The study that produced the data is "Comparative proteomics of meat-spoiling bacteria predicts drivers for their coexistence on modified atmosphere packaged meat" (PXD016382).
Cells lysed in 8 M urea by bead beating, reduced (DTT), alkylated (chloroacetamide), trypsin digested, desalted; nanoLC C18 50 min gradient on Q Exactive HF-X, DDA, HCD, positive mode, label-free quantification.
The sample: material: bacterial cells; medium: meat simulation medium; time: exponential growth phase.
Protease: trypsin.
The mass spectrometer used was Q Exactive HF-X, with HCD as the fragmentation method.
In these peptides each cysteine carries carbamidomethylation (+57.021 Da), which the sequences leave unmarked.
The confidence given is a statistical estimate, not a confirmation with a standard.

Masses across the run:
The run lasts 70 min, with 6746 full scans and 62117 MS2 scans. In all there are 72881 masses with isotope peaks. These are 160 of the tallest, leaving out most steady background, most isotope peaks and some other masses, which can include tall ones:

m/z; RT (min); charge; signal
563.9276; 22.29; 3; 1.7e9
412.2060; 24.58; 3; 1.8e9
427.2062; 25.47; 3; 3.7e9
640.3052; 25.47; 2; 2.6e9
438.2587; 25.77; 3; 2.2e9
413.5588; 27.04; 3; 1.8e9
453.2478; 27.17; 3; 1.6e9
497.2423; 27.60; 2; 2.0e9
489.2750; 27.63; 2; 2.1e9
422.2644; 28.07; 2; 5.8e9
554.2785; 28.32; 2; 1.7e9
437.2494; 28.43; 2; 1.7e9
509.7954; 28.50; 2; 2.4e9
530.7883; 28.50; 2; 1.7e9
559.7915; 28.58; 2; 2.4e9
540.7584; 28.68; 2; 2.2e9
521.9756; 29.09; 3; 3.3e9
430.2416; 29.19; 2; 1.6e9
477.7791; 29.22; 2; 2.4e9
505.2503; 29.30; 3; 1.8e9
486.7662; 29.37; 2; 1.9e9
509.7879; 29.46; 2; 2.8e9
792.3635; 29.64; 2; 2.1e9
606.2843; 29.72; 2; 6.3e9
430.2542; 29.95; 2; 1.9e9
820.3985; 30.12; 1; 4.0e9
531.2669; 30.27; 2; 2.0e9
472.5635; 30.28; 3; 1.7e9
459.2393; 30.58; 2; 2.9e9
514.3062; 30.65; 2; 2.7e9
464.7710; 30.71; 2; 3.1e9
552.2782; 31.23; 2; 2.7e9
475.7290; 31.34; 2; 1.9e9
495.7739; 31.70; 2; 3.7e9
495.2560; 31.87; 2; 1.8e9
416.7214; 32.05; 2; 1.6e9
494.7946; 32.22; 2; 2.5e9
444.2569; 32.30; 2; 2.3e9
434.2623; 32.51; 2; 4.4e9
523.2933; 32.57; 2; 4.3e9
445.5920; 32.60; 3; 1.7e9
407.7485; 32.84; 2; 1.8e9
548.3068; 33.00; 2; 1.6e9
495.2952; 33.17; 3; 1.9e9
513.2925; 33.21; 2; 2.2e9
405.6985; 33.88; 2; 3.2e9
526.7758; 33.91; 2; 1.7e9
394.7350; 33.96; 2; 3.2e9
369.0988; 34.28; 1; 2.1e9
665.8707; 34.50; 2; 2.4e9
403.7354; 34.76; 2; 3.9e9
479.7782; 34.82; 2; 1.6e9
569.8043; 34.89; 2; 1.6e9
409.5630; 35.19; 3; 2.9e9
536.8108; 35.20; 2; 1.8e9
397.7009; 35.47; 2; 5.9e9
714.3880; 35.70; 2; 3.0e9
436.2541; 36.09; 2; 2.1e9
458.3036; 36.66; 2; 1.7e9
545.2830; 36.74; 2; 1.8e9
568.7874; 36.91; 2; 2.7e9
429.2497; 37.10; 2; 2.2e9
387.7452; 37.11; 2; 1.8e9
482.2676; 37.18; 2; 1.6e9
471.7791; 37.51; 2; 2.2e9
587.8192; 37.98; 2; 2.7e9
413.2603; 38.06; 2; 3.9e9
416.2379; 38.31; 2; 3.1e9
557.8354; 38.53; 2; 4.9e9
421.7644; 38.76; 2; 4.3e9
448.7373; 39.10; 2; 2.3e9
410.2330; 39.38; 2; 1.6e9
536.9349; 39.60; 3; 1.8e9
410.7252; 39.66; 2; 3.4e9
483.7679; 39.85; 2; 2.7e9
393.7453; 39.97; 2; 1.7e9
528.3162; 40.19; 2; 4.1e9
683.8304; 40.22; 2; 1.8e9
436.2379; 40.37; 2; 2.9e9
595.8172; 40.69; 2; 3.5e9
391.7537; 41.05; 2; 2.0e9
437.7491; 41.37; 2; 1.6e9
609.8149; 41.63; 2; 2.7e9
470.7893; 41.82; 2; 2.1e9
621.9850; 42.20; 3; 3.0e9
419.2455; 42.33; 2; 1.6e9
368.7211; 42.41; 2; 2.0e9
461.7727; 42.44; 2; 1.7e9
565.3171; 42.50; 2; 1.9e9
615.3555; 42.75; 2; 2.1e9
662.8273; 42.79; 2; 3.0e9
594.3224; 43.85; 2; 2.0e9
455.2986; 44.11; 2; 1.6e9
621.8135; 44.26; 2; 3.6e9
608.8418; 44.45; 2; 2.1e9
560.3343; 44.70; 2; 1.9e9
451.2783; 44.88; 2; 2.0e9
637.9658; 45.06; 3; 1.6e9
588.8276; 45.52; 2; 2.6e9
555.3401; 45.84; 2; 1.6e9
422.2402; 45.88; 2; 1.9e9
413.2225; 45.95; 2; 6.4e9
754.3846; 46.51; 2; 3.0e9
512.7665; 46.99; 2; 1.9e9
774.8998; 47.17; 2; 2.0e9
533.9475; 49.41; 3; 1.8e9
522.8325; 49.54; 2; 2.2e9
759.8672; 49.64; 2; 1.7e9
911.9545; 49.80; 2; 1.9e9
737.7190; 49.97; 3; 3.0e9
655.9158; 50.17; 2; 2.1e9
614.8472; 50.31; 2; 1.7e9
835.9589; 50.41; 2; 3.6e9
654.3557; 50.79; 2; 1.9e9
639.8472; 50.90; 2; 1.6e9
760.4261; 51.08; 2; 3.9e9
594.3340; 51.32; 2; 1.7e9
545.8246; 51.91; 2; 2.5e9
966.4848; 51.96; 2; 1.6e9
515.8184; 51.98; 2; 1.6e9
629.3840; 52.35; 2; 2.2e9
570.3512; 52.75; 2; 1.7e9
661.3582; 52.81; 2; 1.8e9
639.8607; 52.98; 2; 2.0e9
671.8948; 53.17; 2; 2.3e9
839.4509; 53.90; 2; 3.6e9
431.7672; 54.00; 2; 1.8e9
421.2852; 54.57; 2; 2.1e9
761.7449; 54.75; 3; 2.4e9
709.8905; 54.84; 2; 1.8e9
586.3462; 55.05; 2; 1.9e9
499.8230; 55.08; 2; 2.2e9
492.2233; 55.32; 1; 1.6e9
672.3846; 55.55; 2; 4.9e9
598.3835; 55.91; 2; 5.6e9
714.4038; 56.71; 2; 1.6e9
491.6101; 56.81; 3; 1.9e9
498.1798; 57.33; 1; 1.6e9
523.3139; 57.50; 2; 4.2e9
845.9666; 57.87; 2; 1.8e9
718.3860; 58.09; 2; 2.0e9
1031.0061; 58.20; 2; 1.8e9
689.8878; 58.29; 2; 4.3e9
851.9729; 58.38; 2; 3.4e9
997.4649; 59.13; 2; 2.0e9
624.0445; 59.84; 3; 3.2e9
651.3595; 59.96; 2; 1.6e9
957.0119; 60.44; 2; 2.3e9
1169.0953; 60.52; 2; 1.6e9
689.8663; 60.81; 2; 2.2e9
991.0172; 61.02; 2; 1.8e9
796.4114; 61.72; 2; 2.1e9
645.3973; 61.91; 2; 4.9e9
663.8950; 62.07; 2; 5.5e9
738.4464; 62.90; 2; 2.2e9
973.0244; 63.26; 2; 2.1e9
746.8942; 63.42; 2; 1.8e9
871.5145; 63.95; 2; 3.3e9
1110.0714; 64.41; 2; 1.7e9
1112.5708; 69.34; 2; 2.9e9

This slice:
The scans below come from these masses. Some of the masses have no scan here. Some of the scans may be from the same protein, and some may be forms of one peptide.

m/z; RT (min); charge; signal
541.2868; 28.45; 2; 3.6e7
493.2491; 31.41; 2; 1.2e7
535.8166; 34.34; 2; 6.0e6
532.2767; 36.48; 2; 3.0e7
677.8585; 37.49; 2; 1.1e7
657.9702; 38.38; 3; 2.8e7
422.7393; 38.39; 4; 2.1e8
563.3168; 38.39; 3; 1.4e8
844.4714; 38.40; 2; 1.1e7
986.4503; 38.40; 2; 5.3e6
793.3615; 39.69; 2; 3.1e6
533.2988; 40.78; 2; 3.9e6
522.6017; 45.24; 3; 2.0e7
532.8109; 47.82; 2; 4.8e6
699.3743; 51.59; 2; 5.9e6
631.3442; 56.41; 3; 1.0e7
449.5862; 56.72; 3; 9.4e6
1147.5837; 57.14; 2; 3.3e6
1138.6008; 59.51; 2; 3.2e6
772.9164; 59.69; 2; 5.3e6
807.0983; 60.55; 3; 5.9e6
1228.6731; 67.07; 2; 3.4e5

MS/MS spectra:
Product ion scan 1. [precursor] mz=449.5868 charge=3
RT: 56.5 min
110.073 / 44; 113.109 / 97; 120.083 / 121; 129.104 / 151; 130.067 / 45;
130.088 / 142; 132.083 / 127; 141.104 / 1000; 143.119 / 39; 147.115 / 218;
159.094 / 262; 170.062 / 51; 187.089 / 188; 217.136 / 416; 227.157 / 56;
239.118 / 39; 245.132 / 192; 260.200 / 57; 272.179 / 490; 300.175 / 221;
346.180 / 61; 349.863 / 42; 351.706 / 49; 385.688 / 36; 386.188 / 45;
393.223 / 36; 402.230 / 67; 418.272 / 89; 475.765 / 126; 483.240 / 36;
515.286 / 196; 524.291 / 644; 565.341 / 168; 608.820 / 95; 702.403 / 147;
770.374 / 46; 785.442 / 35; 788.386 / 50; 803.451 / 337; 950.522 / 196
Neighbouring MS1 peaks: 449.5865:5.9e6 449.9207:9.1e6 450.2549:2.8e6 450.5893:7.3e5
Peptide matches:
- IWPFTHFGTLK: 98%
Protein: Signal peptidase I (lepB, A0A2R8A0B8)
Peak labels: 524.291 y9^2 | 272.179 a2 | 217.136 int(PF-28) | 803.451 y7 | 159.094 imm W | 300.175 b2 | 147.115 y1 | 515.286 y9-18^2 | 950.522 y8 | 245.132 int(PF) | 565.341 y5 | 129.104 y1-18 | 702.403 y6 | 130.088 y1-17 | 475.765 y8^2 | 120.083 imm F | 608.820 y10-17^2 | 418.272 y4 | 402.230 y7^2 | 346.180 int(PFT) | 260.200 y2 | 351.706 y6^2 | 386.188 int(FTH) | 110.073 imm H | 349.863 y9^3 | 239.118 int(TH) | 483.240 int(PFTH) | 393.223 y7-18^2 | 785.442 y7-18

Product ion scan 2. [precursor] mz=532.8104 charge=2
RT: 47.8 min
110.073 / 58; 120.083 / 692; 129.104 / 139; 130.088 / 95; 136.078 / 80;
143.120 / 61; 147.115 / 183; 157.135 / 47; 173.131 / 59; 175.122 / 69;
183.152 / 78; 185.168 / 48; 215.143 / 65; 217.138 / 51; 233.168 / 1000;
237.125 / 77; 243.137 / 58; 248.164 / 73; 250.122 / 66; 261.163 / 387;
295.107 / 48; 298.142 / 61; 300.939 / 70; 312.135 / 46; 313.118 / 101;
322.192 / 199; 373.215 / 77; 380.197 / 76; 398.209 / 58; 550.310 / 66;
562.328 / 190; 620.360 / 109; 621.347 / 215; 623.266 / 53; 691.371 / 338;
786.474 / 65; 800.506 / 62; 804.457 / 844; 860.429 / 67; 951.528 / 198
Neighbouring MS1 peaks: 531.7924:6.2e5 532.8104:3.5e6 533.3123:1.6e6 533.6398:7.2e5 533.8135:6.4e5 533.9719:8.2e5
Peptide matches:
- LFLESNLTK: 99%
Protein: Sodium ABC transporter ATP-binding protein (CKN69_12965, A0A2R8A1R8)
Peak labels: 233.168 a2 | 804.457 y7 | 120.083 imm F | 261.163 b2 | 691.371 y6 | 951.528 y8 | 562.328 y5 | 147.115 y1 | 129.104 y1-18 | 130.088 y1-17 | 248.164 y2 | 215.143 int(LT) | 243.137 int(LE)

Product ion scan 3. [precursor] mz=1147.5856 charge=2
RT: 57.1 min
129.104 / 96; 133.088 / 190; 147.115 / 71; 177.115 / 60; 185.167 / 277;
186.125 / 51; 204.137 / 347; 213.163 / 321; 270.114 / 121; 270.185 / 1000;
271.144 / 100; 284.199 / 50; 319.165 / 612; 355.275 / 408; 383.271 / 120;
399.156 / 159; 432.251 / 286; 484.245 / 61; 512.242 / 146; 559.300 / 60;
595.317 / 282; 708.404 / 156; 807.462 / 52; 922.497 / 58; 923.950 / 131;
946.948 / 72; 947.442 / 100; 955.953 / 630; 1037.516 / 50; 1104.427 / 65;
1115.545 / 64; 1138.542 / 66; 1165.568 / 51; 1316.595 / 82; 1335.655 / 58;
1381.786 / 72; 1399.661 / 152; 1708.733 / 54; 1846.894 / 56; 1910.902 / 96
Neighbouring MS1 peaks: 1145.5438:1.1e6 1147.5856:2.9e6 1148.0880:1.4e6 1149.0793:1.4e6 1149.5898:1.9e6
Peptide matches:
- VIGLPGDEISM[Oxidation]QDDVLYLN[Deamidated]GK picked at isotope +1: 60%
Protein: Signal peptidase I (lepB, A0A2R8A0B8), if the peptide is right
Peak labels: 270.185 b3 | 955.953 y17^2 | 319.165 y3 | 355.275 a4 | 204.137 y2 | 213.163 b2 | 432.251 y4 | 595.317 y5 | 185.167 a2 | 399.156 int(PGDE) | 708.404 y6 | 1399.661 y12 | 512.242 int(PGDEI) | 923.950 y17-64^2 | 270.114 int(PGD) | 383.271 b4 | 947.442 y17-17^2 | 1910.902 y17 | 129.104 y1-18 | 946.948 y17-18^2 | 147.115 y1 | 922.497 y8 | 1335.655 y12-64 | 1846.894 y17-64 | 186.125 y2-18 | 284.199 int(IGL)

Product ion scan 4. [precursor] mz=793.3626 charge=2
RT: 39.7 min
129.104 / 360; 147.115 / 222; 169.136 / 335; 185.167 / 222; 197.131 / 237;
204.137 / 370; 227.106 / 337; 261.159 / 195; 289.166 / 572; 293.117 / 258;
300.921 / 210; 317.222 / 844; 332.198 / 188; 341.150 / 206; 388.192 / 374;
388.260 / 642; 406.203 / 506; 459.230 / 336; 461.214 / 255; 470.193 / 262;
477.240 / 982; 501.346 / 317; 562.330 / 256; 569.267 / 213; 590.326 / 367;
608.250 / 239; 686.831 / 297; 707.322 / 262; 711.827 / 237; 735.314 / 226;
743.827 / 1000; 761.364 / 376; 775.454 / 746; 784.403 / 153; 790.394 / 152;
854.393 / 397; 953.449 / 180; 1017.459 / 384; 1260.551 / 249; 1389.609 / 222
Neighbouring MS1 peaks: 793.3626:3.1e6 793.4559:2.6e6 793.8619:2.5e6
Peptide matches:
- VPENEYFVM[Oxidation]GDNR: 99%
Protein: Signal peptidase I (lepB, A0A2R8A0B8)
Peak labels: 743.827 y12^2 | 289.166 y2 | 854.393 y7 | 1017.459 y8 | 761.364 prec-64^2 | 169.136 a2 | 707.322 y6 | 470.193 int(PENE) | 461.214 y4 | 1260.551 y10 | 608.250 y5 | 197.131 b2 | 711.827 y12-64^2 | 735.314 y12-17^2 | 1389.609 y11 | 569.267 b5 | 341.150 int(PEN) | 790.394 y7-64

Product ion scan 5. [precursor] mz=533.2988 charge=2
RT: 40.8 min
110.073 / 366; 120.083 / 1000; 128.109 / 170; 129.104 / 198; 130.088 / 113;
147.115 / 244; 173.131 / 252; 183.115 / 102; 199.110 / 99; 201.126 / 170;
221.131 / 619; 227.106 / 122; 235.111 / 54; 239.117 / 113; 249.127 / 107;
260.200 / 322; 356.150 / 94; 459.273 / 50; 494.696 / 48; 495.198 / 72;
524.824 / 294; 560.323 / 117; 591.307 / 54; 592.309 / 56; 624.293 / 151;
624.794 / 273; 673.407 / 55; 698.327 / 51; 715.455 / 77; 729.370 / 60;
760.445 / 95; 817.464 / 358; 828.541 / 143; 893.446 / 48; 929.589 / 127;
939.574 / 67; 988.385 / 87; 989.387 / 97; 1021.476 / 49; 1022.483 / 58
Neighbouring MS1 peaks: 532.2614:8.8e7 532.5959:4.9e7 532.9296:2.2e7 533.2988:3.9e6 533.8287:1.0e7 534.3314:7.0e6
Peptide matches:
- TFGSLTAVNR: 90%
Protein: Sodium ABC transporter ATP-binding protein (CKN69_12965, A0A2R8A1R8)
Peak labels: 120.083 imm F | 221.131 a2 | 817.464 y8 | 560.323 y5 | 249.127 b2 | 760.445 y7 | 673.407 y6 | 459.273 y4

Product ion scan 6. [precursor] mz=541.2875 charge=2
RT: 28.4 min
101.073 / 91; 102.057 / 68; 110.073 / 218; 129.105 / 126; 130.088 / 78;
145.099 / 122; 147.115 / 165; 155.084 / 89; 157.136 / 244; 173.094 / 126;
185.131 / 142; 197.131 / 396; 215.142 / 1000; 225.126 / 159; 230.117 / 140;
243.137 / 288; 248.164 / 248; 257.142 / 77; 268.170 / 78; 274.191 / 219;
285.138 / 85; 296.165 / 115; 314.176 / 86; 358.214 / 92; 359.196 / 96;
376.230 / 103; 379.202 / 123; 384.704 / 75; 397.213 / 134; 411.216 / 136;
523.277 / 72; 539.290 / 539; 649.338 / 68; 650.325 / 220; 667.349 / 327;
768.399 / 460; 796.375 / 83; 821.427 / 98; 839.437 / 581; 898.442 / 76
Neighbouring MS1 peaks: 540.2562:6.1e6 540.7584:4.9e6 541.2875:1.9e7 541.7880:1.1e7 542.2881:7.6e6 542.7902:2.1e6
Peptide matches:
- ELATQYQTK: 99%
Protein: GDSL-type esterase/lipase family protein (MX635_00835, A0AAW8R5R3)
Peak labels: 215.142 a2 | 839.437 y7 | 539.290 y4 | 768.399 y6 | 667.349 y5 | 243.137 b2 | 248.164 y2 | 157.136 int(LA-28) | 650.325 y5-17 | 147.115 y1 | 225.126 b2-18 | 185.131 int(LA) | 230.117 int(TQ) | 411.216 y7-18^2 | 397.213 b4-18 | 173.094 int(AT) | 129.105 y1-18 | 145.099 int(AT-28) | 296.165 b3-18 | 821.427 y7-18 | 359.196 y3-17 | 358.214 y3-18 | 101.073 imm Q | 155.084 int(AT-18) | 314.176 b3 | 130.088 y1-17 | 384.704 y6^2 | 102.057 a1 | 649.338 y5-18

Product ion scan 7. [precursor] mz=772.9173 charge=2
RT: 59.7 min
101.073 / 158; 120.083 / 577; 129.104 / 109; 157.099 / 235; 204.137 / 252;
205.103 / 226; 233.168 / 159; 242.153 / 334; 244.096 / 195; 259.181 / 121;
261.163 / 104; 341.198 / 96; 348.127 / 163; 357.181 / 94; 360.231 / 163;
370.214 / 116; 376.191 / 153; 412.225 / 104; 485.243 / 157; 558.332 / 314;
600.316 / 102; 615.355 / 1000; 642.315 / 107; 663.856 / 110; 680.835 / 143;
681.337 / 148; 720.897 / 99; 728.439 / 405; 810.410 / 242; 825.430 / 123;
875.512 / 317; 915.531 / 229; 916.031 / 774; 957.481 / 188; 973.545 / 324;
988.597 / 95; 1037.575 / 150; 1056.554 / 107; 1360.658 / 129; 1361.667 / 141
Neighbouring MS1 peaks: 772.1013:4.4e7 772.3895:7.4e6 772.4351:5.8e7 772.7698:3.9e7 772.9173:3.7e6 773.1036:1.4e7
Peptide matches:
- FDIIVFPAPDAPDK: 90%
Protein: Signal peptidase I (lepB, A0A2R8A0B8)
Peak labels: 120.083 imm F | 810.410 y8 | 957.481 y9 | 376.191 b3 | 129.104 y1-18 | 1056.554 y10 | 642.315 y6 | 412.225 y4-18 | 357.181 y7^2

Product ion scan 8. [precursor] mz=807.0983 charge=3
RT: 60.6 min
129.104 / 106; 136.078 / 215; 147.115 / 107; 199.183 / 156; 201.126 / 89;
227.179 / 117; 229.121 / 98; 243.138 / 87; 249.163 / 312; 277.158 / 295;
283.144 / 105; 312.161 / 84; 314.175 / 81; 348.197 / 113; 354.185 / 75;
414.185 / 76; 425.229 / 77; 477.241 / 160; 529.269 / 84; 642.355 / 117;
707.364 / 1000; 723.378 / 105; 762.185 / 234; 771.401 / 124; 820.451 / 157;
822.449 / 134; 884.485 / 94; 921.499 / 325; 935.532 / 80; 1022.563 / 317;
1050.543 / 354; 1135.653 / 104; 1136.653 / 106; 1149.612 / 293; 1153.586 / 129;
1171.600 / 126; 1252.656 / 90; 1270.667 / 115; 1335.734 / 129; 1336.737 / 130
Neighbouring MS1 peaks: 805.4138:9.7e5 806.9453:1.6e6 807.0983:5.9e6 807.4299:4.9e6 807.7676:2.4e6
Peptide matches:
- AKDDVIEIEGTVVETLPNAMFK: 99%
Protein: Translation initiation factor IF-1 (infA, A0A2R7ZU24)
Peak labels: 707.364 y6 | 1050.543 y9 | 921.499 y8 | 277.158 y2-17 | 1149.612 y10 | 820.451 y7 | 1153.586 b11-18 | 1171.600 b11 | 771.401 b7 | 642.355 b6 | 1270.667 b12 | 147.115 y1 | 129.104 y1-18 | 283.144 int(PNA) | 229.121 int(VE) | 884.485 b8 | 1252.656 b12-18 | 201.126 int(TV) | 243.138 int(IE) | 529.269 b5 | 425.229 y3 | 414.185 int(PNAM) | 354.185 y6^2
Probably mixed in: YLAEISLVDQSFVK (2+, m/z 806.44): 348.197 b3 | 477.241 b4 | 723.378 y6 | 822.449 y7 | 935.532 y8 | 1022.563 y9 | 1135.653 y10 | 1335.734 y12

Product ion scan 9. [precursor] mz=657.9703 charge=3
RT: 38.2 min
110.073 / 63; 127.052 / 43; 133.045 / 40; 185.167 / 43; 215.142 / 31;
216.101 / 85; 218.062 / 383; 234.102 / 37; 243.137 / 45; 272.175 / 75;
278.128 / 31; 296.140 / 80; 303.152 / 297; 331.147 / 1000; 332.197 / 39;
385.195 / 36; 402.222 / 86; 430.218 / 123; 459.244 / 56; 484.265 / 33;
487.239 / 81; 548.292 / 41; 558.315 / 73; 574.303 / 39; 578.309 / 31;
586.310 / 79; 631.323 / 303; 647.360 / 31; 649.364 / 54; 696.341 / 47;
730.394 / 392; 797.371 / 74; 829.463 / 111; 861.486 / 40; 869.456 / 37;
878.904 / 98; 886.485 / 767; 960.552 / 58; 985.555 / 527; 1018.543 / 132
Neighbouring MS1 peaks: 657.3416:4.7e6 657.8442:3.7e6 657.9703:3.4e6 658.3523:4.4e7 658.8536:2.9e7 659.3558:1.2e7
Peptide matches:
- TNYSDGRDESAEVFEPR: 90%
Protein: Signal peptidase I (lepB, A0A2R8A0B8)
Peak labels: 878.904 y15^2 | 216.101 b2 | 272.175 y2 | 797.371 y14^2 | 696.341 y12^2 | 548.292 y4 | 647.360 y5
Probably mixed in: CGIVGVVGNQNAK (2+, m/z 658.35): 218.062 b2 | 331.147 b3 | 332.197 y3 | 430.218 b4 | 487.239 b5 | 574.303 y5 | 586.310 b6 | 631.323 y6 | 730.394 y7 | 829.463 y8 | 886.485 y9 | 985.555 y10

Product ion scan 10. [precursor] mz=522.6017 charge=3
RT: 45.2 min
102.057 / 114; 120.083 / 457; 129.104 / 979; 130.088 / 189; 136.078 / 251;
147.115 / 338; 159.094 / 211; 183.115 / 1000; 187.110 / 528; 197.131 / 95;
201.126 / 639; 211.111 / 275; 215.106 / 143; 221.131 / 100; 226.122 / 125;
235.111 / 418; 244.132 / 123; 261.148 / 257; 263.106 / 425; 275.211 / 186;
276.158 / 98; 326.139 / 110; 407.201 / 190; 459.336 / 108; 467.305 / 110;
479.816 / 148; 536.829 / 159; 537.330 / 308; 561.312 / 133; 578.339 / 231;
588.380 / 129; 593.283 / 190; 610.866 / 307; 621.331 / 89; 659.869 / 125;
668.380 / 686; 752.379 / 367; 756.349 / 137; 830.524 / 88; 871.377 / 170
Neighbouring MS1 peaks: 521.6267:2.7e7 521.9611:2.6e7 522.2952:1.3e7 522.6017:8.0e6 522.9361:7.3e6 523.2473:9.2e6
Peptide matches:
- EIKPQVDYWMEK: 99%
Protein: Sodium ABC transporter ATP-binding protein (CKN69_12965, A0A2R8A1R8)
Peak labels: 129.104 y1-18 | 147.115 y1 | 136.078 imm Y | 578.339 b5-18 | 159.094 imm W | 407.201 y3 | 593.283 y4 | 130.088 y1-17 | 871.377 y6 | 756.349 y5 | 102.057 a1 | 276.158 y2

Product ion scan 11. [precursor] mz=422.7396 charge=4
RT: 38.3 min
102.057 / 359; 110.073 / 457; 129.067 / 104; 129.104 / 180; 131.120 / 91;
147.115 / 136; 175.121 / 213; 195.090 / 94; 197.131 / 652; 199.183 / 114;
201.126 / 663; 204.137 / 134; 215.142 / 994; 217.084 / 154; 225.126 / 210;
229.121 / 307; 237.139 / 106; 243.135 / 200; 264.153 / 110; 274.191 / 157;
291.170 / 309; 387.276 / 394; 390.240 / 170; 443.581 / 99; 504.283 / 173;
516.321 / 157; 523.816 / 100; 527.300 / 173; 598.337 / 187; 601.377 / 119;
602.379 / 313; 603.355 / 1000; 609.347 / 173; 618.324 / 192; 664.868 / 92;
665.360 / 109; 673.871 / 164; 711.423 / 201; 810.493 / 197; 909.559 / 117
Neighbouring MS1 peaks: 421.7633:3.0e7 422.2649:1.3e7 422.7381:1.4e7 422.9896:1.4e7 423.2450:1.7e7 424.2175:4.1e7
Peptide matches:
- VELENGHVVLAHVSGK: 99%
Protein: Translation initiation factor IF-1 (infA, A0A2R7ZU24)
Peak labels: 201.126 a2 | 110.073 imm H | 102.057 imm E | 291.170 y3 | 229.121 b2 | 711.423 y7 | 810.493 y8 | 598.337 y6 | 129.104 y1-18 | 609.347 y12^2 | 527.300 y5 | 390.240 y4 | 673.871 y13^2 | 147.115 y1 | 204.137 y2 | 909.559 y9 | 264.153 y5^2 | 665.360 y13-17^2 | 523.816 y10^2 | 664.868 y13-18^2

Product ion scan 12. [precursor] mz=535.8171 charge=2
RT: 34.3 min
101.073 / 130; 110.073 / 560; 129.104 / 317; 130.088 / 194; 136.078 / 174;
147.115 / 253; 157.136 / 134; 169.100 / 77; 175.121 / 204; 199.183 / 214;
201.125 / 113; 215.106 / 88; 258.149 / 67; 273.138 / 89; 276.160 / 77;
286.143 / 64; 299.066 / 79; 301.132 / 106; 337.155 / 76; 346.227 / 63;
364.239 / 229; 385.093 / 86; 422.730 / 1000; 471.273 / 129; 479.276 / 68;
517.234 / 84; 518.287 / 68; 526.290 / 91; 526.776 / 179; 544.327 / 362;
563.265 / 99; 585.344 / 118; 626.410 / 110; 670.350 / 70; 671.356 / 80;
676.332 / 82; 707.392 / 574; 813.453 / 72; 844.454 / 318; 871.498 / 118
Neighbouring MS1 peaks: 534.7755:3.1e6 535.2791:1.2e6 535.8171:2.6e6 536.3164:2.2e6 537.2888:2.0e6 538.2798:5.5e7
Peptide matches:
- LIHYGNVVR: 99%
Protein: a variant or close relative of GDSL-type esterase/lipase family protein (MX635_00835, A0AAW8R5R3)
Peak labels: 422.730 y7^2 | 707.392 y6 | 110.073 imm H | 544.327 y5 | 844.454 y7 | 364.239 b3 | 199.183 a2 | 175.121 y1 | 136.078 imm Y | 301.132 int(HY) | 273.138 int(HY-28) | 479.276 y8^2 | 346.227 b3-18

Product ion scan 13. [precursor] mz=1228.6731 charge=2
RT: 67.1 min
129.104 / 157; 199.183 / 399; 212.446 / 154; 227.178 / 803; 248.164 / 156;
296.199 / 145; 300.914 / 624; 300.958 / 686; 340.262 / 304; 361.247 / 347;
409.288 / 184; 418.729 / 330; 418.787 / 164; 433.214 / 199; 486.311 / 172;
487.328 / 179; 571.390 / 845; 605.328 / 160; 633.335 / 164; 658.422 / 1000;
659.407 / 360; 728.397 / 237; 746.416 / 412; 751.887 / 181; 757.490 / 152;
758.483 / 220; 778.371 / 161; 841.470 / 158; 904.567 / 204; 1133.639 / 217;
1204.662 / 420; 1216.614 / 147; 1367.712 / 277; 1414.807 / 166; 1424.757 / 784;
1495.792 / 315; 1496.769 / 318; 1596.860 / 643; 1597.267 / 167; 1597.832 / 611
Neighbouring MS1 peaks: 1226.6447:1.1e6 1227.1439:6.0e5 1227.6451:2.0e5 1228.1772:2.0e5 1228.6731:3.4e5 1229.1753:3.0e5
Peptide matches:
- LILFGDSITAGYANDFVSPILTK picked at isotope +1: 99%
Protein: GDSL-type esterase/lipase family protein (MX635_00835, A0AAW8R5R3)
Peak labels: 658.422 y6 | 571.390 y5 | 227.178 b2 | 1424.757 y13 | 1596.860 y15 | 1204.662 y11 | 746.416 b7 | 199.183 a2 | 361.247 y3 | 1495.792 y14 | 340.262 b3 | 1367.712 y12 | 728.397 b7-18 | 1133.639 y10 | 904.567 y8 | 433.214 int(LFGD) | 487.328 b4 | 129.104 y1-18 | 248.164 y2 | 757.490 y7

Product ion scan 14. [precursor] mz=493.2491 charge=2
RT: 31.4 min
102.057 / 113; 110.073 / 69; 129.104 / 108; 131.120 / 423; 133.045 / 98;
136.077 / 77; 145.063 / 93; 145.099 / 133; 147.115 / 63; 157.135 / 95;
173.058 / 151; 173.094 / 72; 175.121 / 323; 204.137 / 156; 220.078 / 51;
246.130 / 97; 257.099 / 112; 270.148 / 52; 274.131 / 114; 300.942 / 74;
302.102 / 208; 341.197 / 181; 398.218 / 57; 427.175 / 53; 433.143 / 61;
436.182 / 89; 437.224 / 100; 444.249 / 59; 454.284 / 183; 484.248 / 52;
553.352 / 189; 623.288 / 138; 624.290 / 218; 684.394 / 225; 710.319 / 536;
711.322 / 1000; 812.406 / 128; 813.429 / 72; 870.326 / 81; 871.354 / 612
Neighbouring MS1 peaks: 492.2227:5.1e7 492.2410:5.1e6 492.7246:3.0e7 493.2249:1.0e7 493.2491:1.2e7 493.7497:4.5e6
Peptide matches:
- N[Deamidated]GEMVLHGK: 98%
Protein: Sodium ABC transporter ATP-binding protein (CKN69_12965, A0A2R8A1R8)
Peak labels: 684.394 y6 | 302.102 b3 | 553.352 y5 | 454.284 y4 | 341.197 y3 | 204.137 y2 | 173.058 b2 | 102.057 imm E | 129.104 y1-18 | 145.063 a2 | 110.073 imm H | 147.115 y1 | 433.143 b4 | 398.218 y7-18^2 | 484.248 prec-18^2

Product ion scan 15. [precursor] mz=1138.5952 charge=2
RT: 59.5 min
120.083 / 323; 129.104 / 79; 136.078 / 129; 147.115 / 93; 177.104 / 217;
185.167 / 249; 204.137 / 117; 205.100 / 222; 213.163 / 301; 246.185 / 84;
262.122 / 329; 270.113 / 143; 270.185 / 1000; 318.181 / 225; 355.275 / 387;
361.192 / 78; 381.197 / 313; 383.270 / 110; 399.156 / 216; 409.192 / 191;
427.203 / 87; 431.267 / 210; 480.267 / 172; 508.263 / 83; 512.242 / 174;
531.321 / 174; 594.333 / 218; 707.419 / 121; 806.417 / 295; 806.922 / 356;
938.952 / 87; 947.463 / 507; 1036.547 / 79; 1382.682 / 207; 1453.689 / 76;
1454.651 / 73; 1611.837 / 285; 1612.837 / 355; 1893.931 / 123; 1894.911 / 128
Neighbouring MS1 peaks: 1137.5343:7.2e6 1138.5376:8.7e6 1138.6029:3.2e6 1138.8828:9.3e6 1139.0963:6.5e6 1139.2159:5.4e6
Peptide matches:
- VIGLPGDEISMQDDVLYLNGK: 99%
Protein: Signal peptidase I (lepB, A0A2R8A0B8)
Peak labels: 270.185 b3 | 947.463 y17^2 | 355.275 a4 | 213.163 b2 | 185.167 a2 | 318.181 y3 | 594.333 y5 | 399.156 int(PGDE) | 431.267 y4 | 1382.682 y12 | 512.242 int(PGDEI) | 270.113 int(PGD) | 136.078 imm Y | 1893.931 y17 | 707.419 y6 | 204.137 y2 | 383.270 b4 | 147.115 y1 | 938.952 y17-17^2 | 1036.547 y9 | 129.104 y1-18

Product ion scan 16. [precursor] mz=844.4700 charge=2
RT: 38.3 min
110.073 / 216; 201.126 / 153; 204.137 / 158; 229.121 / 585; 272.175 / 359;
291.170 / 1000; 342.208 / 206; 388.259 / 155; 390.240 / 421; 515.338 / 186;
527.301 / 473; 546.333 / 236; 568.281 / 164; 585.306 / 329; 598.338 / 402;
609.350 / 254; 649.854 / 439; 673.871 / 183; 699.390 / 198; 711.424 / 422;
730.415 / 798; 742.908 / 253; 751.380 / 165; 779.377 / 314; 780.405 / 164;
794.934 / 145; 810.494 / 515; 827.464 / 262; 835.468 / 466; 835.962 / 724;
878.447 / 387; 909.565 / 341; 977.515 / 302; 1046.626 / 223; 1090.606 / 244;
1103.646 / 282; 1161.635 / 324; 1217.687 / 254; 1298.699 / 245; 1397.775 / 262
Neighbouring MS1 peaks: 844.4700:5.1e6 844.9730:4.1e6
The same neutral mass as scan 11, at another charge and at about the same time. The peaks in common include that scan's y4, y5, y6, y7, y8, y9, y12^2 and y13^2.
Peptide matches:
- VELENGHVVLAHVSGK: 99%
Protein: Translation initiation factor IF-1 (infA, A0A2R7ZU24)
Peak labels: 291.170 y3 | 730.415 y14^2 | 835.962 prec-17^2 | 229.121 b2 | 810.494 y8 | 527.301 y5 | 835.468 prec-18^2 | 649.854 b12^2 | 711.424 y7 | 390.240 y4 | 598.338 y6 | 878.447 b8 | 909.565 y9 | 1161.635 b11 | 779.377 b7 | 977.515 b9 | 1103.646 y11 | 1397.775 b13 | 609.350 y12^2 | 1217.687 y12 | 742.908 b14^2 | 1298.699 b12 | 1090.606 b10 | 1046.626 y10 | 110.073 imm H | 342.208 b3 | 699.390 b13^2 | 673.871 y13^2 | 751.380 a7 | 204.137 y2 | 201.126 a2 | 794.934 y15^2

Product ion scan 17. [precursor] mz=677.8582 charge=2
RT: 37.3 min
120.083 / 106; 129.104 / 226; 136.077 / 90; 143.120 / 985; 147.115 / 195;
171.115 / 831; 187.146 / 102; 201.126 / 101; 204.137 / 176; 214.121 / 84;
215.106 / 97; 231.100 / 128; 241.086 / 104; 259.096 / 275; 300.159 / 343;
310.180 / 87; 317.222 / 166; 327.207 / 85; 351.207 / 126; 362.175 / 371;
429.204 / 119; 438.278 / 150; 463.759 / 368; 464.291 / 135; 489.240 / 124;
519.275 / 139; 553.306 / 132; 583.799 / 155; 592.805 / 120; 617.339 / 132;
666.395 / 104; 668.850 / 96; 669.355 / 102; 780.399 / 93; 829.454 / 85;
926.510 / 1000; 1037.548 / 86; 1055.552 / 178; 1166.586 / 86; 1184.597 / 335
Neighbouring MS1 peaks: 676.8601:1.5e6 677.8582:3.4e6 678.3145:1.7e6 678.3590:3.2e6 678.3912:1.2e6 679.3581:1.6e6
Peptide matches:
- AVEEPYLDKYK: 99%
Protein: Signal peptidase I (lepB, A0A2R8A0B8)
Peak labels: 926.510 y7 | 143.120 a2 | 171.115 b2 | 463.759 y7^2 | 300.159 b3 | 1184.597 y9 | 259.096 int(EE) | 129.104 y1-18 | 147.115 y1 | 1055.552 y8 | 583.799 y9-18^2 | 438.278 y3 | 519.275 y8-18^2 | 617.339 int(PYLDK) | 553.306 y4 | 231.100 int(EE-28) | 489.240 int(PYLD) | 592.805 y9^2 | 429.204 b4 | 241.086 int(EE-18) | 666.395 y5 | 669.355 prec-18^2+i | 668.850 prec-18^2 | 780.399 int(PYLDKY) | 136.077 imm Y | 310.180 y2 | 1037.548 y8-18 | 1166.586 y9-18 | 829.454 y6

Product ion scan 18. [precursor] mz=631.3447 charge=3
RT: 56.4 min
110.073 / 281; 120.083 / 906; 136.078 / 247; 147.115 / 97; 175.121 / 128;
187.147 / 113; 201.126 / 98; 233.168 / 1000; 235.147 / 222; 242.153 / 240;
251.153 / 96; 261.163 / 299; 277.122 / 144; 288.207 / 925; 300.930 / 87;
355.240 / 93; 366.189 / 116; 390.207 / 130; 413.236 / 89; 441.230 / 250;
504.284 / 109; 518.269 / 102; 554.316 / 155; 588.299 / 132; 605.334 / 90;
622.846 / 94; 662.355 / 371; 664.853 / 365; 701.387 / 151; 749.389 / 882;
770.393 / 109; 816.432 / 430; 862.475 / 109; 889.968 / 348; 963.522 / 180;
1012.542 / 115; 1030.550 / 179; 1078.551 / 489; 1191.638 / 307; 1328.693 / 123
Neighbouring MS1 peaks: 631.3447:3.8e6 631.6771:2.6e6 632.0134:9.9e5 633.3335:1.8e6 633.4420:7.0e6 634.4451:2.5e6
Peptide matches:
- IFGFVHIDTISGTTDLR: 99%
Protein: Signal peptidase I (lepB, A0A2R8A0B8)
Peak labels: 233.168 a2 | 288.207 y2 | 120.083 imm F | 749.389 y7 | 1078.551 y10 | 816.432 y15^2 | 662.355 y6 | 664.853 y12^2 | 889.968 y16^2 | 1191.638 y11 | 261.163 b2 | 110.073 imm H | 441.230 int(GFVH) | 963.522 y9 | 1030.550 b9 | 701.387 b6 | 175.121 y1 | 1328.693 y12 | 366.189 y7-18^2 | 1012.542 b9-18 | 862.475 y8 | 504.284 y4 | 201.126 int(IS) | 251.153 int(HI) | 605.334 y5

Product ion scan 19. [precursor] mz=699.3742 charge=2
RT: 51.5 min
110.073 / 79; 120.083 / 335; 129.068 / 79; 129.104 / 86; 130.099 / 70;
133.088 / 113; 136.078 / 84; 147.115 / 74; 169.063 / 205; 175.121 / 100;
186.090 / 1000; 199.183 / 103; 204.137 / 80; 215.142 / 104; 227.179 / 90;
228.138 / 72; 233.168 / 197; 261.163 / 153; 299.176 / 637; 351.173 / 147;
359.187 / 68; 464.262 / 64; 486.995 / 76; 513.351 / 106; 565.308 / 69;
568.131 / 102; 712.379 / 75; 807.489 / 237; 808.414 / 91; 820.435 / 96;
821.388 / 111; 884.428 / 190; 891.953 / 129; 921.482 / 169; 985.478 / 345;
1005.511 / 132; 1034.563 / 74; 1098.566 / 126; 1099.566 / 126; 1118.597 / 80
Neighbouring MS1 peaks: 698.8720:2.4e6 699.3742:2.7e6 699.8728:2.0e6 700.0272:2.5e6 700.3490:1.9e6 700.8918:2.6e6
Peptide matches:
- GQLLTGDFTLM[Oxidation]GK picked at isotope +1: 99%
Protein: Signal peptidase I (lepB, A0A2R8A0B8)
Peak labels: 186.090 b2 | 299.176 b3 | 985.478 y9 | 120.083 imm F | 169.063 b2-17 | 884.428 y8 | 921.482 y9-64 | 351.173 y3 | 1099.566 y10+i | 1098.566 y10 | 215.142 int(LT) | 199.183 int(LL-28) | 820.435 y8-64 | 227.179 int(LL) | 129.104 y1-18 | 204.137 y2 | 712.379 y6 | 147.115 y1 | 1034.563 y10-64 | 565.308 y5 | 464.262 y4

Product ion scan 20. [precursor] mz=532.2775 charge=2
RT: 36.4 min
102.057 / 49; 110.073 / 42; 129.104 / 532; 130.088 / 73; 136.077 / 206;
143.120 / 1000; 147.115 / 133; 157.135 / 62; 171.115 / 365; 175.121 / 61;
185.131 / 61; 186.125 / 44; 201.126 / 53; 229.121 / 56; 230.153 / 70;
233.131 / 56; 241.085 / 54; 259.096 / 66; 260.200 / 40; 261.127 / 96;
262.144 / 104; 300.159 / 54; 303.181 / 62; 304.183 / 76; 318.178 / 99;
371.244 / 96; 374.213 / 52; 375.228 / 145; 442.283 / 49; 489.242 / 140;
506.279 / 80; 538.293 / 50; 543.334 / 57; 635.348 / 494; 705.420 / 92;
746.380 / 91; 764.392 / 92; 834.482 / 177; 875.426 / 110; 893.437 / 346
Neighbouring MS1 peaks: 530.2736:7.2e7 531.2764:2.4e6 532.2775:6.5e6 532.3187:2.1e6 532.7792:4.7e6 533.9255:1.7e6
Against scan 17, the neutral mass is about 291.16 Da lighter. Shared peaks include that scan's b2, b3 and y1. Shifted by that mass, divided by the ion's charge: scan 17's y4 to 262.144 (y2 here), y5 to 375.228 (y3 here), y6 to 538.293 (y4 here), y7 to 635.348 (y5 here), y7^2 to 318.178 (y5^2 here).
Peptide matches:
- AVEEPYLDK: 99%
Protein: Signal peptidase I (lepB, A0A2R8A0B8)
Peak labels: 143.120 a2 | 129.104 y1-18 | 635.348 y5 | 171.115 b2 | 893.437 y7 | 136.077 imm Y | 375.228 y3 | 489.242 int(PYLD) | 147.115 y1 | 875.426 y7-18 | 262.144 y2 | 318.178 y5^2 | 261.127 int(PY) | 764.392 y6 | 746.380 y6-18 | 130.088 y1-17 | 259.096 int(EE) | 229.121 int(VE) | 233.131 int(PY-28) | 300.159 b3 | 241.085 int(EE-18) | 201.126 int(VE-28) | 374.213 int(PYL) | 538.293 y4 | 102.057 imm E

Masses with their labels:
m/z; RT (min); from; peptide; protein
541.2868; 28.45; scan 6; ELATQYQTK; GDSL-type esterase/lipase family protein (A0AAW8R5R3)
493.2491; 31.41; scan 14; N[Deamidated]GEMVLHGK; Sodium ABC transporter ATP-binding protein (A0A2R8A1R8)
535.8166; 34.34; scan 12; LIHYGNVVR; a variant or close relative of GDSL-type esterase/lipase family protein (A0AAW8R5R3)
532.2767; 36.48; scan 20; AVEEPYLDK; lepB
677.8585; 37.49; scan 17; AVEEPYLDKYK; lepB
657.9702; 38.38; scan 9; TNYSDGRDESAEVFEPR; lepB
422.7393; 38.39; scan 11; VELENGHVVLAHVSGK; infA
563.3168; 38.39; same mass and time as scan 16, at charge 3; VELENGHVVLAHVSGK; infA
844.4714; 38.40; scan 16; VELENGHVVLAHVSGK; infA
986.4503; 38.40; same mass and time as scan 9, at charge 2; TNYSDGRDESAEVFEPR; lepB
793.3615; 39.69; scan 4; VPENEYFVM[Oxidation]GDNR; lepB
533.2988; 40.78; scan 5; TFGSLTAVNR; Sodium ABC transporter ATP-binding protein (A0A2R8A1R8)
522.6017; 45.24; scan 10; EIKPQVDYWMEK; Sodium ABC transporter ATP-binding protein (A0A2R8A1R8)
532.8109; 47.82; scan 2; LFLESNLTK; Sodium ABC transporter ATP-binding protein (A0A2R8A1R8)
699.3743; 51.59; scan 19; GQLLTGDFTLM[Oxidation]GK picked at isotope +1; lepB
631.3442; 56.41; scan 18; IFGFVHIDTISGTTDLR; lepB
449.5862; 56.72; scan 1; IWPFTHFGTLK; lepB
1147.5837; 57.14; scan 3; VIGLPGDEISM[Oxidation]QDDVLYLN[Deamidated]GK picked at isotope +1 (uncertain); lepB, if the peptide is right
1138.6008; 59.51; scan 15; VIGLPGDEISMQDDVLYLNGK; lepB
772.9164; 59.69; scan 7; FDIIVFPAPDAPDK; lepB
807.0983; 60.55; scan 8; AKDDVIEIEGTVVETLPNAMFK; infA
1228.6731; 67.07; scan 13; LILFGDSITAGYANDFVSPILTK picked at isotope +1; GDSL-type esterase/lipase family protein (A0AAW8R5R3)

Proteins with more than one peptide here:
- Scans 1, 4, 7, 9, 15, 17, 18, 19 and 20: 9 peptides of Signal peptidase I (lepB, A0A2R8A0B8). These scans cover residues 4-20, 94-107, 113-144, 151-163, 169-181 and 189-216 of its 218 residues. Scan 3 may belong here too.
- Scans 2, 5, 10 and 14: 4 peptides of Sodium ABC transporter ATP-binding protein (CKN69_12965, A0A2R8A1R8). These scans cover residues 10-19, 105-116, 204-212 and 225-233 of its 301 residues.
- Scans 6, 12 and 13: 3 peptides of GDSL-type esterase/lipase family protein (MX635_00835, A0AAW8R5R3) or of its close relatives.
- Scans 8, 11 and 16: 2 peptides of Translation initiation factor IF-1 (infA, A0A2R7ZU24). These scans cover residues 2-39 of its 72 residues.